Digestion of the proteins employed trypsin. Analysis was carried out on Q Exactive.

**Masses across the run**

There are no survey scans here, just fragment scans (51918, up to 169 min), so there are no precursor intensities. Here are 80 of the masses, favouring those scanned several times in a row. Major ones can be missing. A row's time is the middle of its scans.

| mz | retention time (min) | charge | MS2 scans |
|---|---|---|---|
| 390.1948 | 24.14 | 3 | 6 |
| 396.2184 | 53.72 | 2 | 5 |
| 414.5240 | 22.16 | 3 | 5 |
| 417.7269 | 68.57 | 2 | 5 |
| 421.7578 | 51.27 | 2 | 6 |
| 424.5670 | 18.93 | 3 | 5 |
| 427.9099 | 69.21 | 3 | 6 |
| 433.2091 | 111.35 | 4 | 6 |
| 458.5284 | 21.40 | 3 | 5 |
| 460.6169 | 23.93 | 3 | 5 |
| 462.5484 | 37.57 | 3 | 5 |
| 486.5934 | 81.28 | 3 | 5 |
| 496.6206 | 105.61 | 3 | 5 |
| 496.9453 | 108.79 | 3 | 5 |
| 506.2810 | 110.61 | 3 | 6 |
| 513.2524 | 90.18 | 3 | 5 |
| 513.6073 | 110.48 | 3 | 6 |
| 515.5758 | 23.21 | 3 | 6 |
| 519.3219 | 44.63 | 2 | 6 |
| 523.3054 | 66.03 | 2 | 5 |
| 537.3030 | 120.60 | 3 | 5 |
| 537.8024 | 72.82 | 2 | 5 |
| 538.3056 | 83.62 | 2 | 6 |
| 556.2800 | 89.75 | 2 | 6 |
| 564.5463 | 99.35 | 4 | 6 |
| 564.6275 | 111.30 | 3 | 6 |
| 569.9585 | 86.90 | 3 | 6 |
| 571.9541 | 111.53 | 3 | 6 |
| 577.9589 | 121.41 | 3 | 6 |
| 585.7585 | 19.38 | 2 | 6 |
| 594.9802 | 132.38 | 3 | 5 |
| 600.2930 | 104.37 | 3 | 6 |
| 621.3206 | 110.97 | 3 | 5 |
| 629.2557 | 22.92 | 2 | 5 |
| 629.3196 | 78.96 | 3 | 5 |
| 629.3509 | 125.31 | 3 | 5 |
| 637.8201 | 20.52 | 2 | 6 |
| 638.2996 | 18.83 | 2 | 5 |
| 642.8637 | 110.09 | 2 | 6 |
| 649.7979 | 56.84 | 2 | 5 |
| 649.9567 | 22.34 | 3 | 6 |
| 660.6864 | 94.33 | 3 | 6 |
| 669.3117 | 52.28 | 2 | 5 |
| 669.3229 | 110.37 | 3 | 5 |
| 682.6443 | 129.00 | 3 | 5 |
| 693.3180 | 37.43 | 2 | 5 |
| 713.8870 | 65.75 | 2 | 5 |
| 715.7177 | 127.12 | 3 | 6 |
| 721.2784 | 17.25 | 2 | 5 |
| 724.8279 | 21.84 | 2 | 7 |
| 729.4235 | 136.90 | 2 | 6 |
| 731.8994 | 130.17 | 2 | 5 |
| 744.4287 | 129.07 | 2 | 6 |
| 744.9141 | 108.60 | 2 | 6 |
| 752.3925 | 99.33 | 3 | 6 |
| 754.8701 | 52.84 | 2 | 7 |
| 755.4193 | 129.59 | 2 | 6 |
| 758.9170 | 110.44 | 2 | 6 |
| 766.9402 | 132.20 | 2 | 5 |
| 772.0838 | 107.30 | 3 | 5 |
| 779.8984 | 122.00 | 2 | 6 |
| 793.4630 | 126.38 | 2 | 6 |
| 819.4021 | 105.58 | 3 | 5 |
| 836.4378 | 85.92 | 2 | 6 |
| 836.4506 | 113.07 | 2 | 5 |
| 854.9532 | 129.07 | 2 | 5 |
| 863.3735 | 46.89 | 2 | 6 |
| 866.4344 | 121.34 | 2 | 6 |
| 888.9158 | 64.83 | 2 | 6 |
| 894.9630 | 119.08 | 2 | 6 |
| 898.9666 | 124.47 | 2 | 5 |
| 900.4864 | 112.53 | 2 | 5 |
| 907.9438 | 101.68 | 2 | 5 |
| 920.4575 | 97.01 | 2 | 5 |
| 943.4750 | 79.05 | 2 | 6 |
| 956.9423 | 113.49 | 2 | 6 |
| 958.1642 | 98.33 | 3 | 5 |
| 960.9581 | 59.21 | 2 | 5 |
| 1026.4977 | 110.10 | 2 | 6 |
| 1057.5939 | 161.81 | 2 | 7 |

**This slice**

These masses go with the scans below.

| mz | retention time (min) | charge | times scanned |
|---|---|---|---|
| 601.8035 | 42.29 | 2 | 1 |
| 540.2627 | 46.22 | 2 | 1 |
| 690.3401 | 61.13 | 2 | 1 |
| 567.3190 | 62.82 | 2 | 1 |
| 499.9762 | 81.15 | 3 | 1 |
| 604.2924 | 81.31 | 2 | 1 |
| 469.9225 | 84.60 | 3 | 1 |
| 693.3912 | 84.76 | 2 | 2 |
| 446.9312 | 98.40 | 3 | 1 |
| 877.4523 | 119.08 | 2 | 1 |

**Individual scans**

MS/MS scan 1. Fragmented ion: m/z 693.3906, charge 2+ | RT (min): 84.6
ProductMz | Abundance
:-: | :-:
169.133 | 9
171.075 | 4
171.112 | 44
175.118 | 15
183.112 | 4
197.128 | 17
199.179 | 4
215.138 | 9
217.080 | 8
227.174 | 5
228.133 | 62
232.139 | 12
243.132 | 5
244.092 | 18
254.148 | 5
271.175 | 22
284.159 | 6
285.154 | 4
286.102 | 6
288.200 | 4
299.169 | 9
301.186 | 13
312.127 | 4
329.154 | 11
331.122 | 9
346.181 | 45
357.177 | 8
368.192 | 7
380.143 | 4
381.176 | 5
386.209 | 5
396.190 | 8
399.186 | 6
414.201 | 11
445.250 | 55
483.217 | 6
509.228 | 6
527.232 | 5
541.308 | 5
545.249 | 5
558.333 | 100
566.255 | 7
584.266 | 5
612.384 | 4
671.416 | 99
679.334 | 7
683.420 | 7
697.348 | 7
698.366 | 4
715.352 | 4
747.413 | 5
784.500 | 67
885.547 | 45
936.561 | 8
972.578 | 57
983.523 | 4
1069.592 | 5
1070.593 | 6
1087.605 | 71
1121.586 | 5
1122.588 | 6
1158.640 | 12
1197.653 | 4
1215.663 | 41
Proposed sequence: GLGADSTLILVNGR
Confidence in the match: 0.99
Annotation: y1 +R 175.118, y2 +G 232.139, y3 +N 346.181, y4 +V 445.250, y5 +L 558.333, y6 +I 671.416, y7 +L 784.500, y8 +T 885.547, y9 +S 972.578, y10 +D 1087.605, y11 +A 1158.640, y12 +G 1215.663, b2 +GL 171.112, b3 +G 228.133, b4 +A 299.169, b8 715.352, y3-NH3 329.154, y5-NH3 541.308, y10-H2O 1069.592, y12-H2O 1197.653, b5-H2O 396.190, b6-H2O 483.217, b7-H2O 584.266, b8-H2O 697.348, a4 271.175, internal TL-H2O 197.128, internal LI-CO 199.179, internal TL 215.138, internal LI 227.174, internal GAD 244.092, internal GADS 331.122, internal LGAD 357.177, y10-H2O+i 1070.593

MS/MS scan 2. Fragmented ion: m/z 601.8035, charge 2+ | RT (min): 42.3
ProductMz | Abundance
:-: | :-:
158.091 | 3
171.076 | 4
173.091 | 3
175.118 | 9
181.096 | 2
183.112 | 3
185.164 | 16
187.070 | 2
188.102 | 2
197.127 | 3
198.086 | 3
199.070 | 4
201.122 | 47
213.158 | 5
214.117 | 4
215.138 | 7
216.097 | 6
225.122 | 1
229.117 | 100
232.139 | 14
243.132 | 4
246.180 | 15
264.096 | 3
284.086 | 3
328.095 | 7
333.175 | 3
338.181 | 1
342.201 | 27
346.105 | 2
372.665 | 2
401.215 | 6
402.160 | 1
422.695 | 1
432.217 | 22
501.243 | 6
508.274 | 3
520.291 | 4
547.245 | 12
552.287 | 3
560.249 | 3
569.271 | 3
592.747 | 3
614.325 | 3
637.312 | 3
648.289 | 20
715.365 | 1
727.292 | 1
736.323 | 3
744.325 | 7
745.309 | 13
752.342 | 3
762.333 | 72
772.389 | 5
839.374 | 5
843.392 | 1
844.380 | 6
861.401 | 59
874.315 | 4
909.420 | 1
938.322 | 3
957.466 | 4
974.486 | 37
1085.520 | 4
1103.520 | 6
Proposed sequence: VEIVNTDAEGR
Confidence in the match: 0.99
Annotation: y1 +R 175.118, y2 +G 232.139, y4 +AE 432.217, y5 +D 547.245, y6 +T 648.289, y7 +N 762.333, y8 +V 861.401, y9 +I 974.486, y10 +E 1103.520, b2 +VE 229.117, b3 +I 342.201, y1-NH3 158.091, y7-H2O 744.325, y7-NH3 745.309, y7-H2O^2 372.665, y8-H2O 843.392, y8-NH3 844.380, y8-NH3^2 422.695, y9-NH3 957.466, y10-H2O 1085.520, a2 201.122, internal IV-CO 185.164, internal DA 187.070, internal NT-CO 188.102, internal NT-H2O 198.086, internal IV 213.158, internal VN 214.117, internal EI-CO 215.138, internal NT 216.097, internal EI-H2O 225.122, internal EI 243.132, internal NTDA 402.160

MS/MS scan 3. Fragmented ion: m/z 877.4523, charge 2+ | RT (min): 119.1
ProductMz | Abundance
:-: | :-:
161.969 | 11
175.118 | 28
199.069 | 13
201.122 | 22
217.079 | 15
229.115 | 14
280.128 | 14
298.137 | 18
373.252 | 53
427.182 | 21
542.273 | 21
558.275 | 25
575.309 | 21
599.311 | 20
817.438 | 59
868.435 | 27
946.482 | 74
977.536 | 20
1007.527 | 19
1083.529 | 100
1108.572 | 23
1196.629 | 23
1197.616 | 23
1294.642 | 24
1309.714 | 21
Proposed sequence: EVSELLHELESDVVR
Confidence in the match: 0.99
Annotation: y1 +R 175.118, y3 +VV 373.252, y5 +SD 575.309, y7 +LE 817.438, y8 +E 946.482, y9 +H 1083.529, y9^2 542.273, y10 +L 1196.629, y11 +L 1309.714, b2 +EV 229.115, b5 +SEL 558.275, b3-H2O 298.137, b4-H2O 427.182, a2 201.122, precursor-H2O^2 868.435, internal SE-H2O 199.069, internal SE 217.079

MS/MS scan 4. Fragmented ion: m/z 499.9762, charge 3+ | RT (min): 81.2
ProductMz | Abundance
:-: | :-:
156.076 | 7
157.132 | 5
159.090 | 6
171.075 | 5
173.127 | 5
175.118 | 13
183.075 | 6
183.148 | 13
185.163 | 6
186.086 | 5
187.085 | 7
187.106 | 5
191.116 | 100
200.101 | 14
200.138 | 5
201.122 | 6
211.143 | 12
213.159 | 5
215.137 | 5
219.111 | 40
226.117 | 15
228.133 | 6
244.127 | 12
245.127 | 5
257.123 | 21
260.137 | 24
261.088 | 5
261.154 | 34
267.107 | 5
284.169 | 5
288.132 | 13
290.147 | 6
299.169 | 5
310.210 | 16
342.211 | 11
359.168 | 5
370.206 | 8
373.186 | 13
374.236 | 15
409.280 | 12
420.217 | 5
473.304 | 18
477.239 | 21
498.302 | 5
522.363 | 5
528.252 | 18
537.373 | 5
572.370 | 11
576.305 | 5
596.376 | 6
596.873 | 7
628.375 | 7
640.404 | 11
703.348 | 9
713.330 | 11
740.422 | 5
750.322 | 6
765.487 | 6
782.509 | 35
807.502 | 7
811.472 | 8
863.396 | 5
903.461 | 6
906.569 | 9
Proposed sequence: AFAQGLKPIVVLNK
Confidence in the match: 0.50
Alternative assignments: AFAQGLKPIVVINK, probability 0.50
The I/L forms fit the peaks equally well.
Annotation (top candidate): y2 +NK 261.154, y3 +L 374.236, y4 +V 473.304, y5 +V 572.370, y7 +PI 782.509, y12^2 640.404, b2 +AF 219.111, b3 +A 290.147, y2-NH3 244.127, y7-NH3 765.487, y11-NH3^2 596.376, a2 191.116, internal PI-CO 183.148, internal IV-CO 185.163, internal QG 186.086, internal AQ 200.101, internal LN-CO 200.138, internal PI 211.143, internal IV 213.159, internal LN 228.133, internal AQG 257.123, internal QGL 299.169, internal PIV 310.210, internal AQGL 370.206, internal PIVV 409.280, internal PIVVL 522.363, y11-NH3^2+i 596.873

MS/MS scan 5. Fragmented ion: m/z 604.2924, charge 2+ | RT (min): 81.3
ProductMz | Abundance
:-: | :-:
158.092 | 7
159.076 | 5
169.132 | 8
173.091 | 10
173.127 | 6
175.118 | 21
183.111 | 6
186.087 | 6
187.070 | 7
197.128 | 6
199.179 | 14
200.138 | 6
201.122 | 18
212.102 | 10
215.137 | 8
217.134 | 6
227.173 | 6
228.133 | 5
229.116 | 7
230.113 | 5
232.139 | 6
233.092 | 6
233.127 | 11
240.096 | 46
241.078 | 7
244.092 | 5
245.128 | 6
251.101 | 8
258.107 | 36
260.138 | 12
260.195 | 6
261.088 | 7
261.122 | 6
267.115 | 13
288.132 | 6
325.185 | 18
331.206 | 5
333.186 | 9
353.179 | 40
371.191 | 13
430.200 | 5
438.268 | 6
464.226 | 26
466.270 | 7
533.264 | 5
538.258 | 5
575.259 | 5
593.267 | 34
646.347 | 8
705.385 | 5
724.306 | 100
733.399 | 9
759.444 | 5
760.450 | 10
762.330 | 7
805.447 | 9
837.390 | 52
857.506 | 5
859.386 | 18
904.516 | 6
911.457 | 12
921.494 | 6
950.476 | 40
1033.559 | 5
Proposed sequence: EQLIMEMTGR
Confidence in the match: 0.99
Annotation: y1 +R 175.118, y2 +G 232.139, y3 +T 333.186, y4 +M 464.226, y5 +E 593.267, y6 +M 724.306, y7 +I 837.390, y8 +L 950.476, b2 +EQ 258.107, b3 +L 371.191, y1-NH3 158.092, y5-H2O 575.259, y5-H2O^2 288.132, b2-H2O 240.096, b2-NH3 241.078, b3-H2O 353.179, a2 230.113, internal TG 159.076, internal LI-CO 199.179, internal IM-CO 217.134, internal LI 227.173, internal MT 233.092, internal IM 245.128, internal ME 261.088

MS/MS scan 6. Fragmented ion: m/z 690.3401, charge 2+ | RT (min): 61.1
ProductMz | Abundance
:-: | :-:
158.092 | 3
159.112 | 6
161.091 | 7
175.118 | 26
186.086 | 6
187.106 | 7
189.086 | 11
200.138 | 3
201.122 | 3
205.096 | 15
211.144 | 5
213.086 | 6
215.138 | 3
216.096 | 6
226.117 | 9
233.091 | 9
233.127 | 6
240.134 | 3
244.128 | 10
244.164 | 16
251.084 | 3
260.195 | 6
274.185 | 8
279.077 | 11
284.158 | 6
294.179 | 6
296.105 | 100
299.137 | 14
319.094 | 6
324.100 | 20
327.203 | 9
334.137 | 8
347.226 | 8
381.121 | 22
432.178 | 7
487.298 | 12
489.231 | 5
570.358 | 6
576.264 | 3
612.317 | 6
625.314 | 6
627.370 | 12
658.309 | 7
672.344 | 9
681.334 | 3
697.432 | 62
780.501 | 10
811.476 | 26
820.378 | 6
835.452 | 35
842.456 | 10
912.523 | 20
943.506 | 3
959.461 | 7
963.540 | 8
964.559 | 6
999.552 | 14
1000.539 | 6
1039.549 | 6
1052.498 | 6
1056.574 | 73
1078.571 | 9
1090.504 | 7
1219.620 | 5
Proposed sequence: C[Carbamidomethyl]YGSTNPINVVR
Confidence in the match: 0.99
Annotation: y1 +R 175.118, y2 +V 274.185, y4 +NV 487.298, y6 +PI 697.432, y7 +N 811.476, y8 +T 912.523, y9 +S 999.552, y10 +G 1056.574, b2 +C[Carbamidomethyl]Y 324.100, b3 +G 381.121, y1-NH3 158.092, y10-NH3 1039.549, a2 296.105, precursor-H2O^2 681.334, internal ST-CO 161.091, internal ST 189.086, internal PI 211.144, internal TN 216.096, internal INV 327.203

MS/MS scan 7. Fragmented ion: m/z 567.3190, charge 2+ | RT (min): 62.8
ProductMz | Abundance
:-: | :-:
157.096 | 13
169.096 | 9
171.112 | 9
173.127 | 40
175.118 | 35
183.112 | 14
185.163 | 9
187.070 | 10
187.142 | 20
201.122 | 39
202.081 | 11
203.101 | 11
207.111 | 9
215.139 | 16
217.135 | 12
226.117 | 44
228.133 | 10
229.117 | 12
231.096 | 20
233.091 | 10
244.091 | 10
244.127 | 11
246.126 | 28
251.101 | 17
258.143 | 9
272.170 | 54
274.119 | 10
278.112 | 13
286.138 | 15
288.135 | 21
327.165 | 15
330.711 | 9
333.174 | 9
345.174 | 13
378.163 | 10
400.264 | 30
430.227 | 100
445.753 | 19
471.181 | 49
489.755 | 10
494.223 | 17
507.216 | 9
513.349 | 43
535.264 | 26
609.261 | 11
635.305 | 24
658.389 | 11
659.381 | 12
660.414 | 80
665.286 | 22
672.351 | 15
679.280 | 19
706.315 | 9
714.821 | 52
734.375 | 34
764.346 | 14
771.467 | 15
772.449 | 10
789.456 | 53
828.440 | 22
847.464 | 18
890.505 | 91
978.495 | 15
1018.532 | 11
Proposed sequence: GSVTEFLKPR
Confidence in the match: 0.99
Annotation: y1 +R 175.118, y2 +P 272.170, y3 +K 400.264, y4 +L 513.349, y5 +F 660.414, y5^2 330.711, y6 +E 789.456, y7 +T 890.505, y7^2 445.753, b3 +GSV 244.127, b4 +T 345.174, b3-H2O 226.117, b4-H2O 327.165, internal TEF 378.163

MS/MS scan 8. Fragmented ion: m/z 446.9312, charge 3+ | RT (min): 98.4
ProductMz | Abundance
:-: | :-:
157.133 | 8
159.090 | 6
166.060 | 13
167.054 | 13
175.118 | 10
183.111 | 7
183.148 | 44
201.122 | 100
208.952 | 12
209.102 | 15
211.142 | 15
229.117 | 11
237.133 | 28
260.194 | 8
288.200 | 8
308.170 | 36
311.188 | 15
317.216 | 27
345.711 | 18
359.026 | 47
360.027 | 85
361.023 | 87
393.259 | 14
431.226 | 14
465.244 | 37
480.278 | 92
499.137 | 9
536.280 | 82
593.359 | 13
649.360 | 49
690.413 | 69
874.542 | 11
Proposed sequence: DLVHAIPLYGIK
Confidence in the match: 0.99
Annotation: y2 +IK 260.194, y3 +G 317.216, y4 +Y 480.278, y5 +L 593.359, y6 +P 690.413, y6^2 345.711, y8 +AI 874.542, b2 +DL 229.117, b4 +VH 465.244, b5 +A 536.280, b6 +I 649.360, a2 201.122, internal IP-CO 183.148, internal HA 209.102, internal IP 211.142, internal VH 237.133, internal VHA 308.170, internal PLYG 431.226

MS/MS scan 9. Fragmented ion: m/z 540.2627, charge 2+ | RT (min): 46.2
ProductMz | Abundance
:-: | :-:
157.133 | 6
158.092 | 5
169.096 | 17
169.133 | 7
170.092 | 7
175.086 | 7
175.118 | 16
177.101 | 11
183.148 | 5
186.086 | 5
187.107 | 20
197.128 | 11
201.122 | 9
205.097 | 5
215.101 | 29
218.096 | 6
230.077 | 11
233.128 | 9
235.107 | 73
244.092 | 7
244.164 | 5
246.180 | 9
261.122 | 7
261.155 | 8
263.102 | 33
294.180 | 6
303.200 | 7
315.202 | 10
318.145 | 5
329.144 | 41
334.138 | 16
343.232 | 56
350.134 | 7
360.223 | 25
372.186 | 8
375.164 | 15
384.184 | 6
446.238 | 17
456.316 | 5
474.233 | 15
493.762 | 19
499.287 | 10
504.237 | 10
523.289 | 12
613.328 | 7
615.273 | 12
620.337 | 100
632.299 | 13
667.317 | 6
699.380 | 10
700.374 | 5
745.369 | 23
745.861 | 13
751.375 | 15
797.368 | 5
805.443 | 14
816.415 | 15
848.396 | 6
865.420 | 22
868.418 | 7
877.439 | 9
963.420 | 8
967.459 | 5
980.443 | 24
Proposed sequence: VDNMPYGGVK
Confidence in the match: 0.99
Annotation: y2 +VK 246.180, y3 +G 303.200, y4 +G 360.223, y5 +Y 523.289, y6 +P 620.337, y7 +M 751.375, y8 +N 865.420, y9 +D 980.443, b2 +VD 215.101, b3 +N 329.144, y8-NH3 848.396, y9-NH3 963.420, a2 187.107, internal PYG 318.145, internal PYGG 375.164, internal PYGGV 474.233

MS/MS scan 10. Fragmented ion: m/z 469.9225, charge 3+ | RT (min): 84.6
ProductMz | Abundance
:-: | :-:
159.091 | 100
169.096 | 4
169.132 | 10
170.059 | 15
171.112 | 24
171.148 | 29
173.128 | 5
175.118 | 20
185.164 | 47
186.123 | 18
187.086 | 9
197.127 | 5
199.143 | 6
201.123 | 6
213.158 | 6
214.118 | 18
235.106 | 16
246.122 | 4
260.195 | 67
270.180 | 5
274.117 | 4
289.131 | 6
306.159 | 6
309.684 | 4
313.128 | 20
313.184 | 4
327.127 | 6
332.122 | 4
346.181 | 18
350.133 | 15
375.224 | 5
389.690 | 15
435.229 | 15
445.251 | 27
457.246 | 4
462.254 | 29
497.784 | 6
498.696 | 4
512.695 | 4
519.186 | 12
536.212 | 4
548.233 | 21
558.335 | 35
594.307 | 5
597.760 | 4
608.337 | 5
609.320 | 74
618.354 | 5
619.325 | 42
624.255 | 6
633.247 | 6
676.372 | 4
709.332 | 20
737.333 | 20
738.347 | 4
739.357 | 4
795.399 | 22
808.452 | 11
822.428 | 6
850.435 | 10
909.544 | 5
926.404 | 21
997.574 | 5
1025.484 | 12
Against scan 1, this peptide measures about 21.98 Da heavier. Shared peaks include scan 1's b2, y1, y3, y4 and y5. Moved by the same mass: that scan's b8 to 737.333.
Proposed sequence: GLGADSTLILVNGR plus a sodium ion in place of a proton (+21.982 Da), site not determined
Confidence in the match: 0.90
Annotation: y1 +R 175.118, y3 +NG 346.181, y4 +V 445.251, y5 +L 558.335, y12^2 619.325, b2 +GL 171.112, b7 624.255, b8 +L 737.333, b9 +I 850.435, a9 822.428

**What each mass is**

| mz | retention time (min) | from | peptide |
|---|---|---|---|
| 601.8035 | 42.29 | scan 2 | VEIVNTDAEGR |
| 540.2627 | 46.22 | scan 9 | VDNMPYGGVK |
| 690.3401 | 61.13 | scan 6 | C[Carbamidomethyl]YGSTNPINVVR |
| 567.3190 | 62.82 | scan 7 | GSVTEFLKPR |
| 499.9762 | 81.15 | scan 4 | AFAQGLKPIVVLNK (I or L uncertain) |
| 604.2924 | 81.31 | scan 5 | EQLIMEMTGR |
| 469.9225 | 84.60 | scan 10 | GLGADSTLILVNGR and a sodium ion in place of a proton (+21.982 Da), position not fixed by the fragments |
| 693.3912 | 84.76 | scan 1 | GLGADSTLILVNGR |
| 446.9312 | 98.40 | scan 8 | DLVHAIPLYGIK |
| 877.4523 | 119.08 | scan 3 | EVSELLHELESDVVR |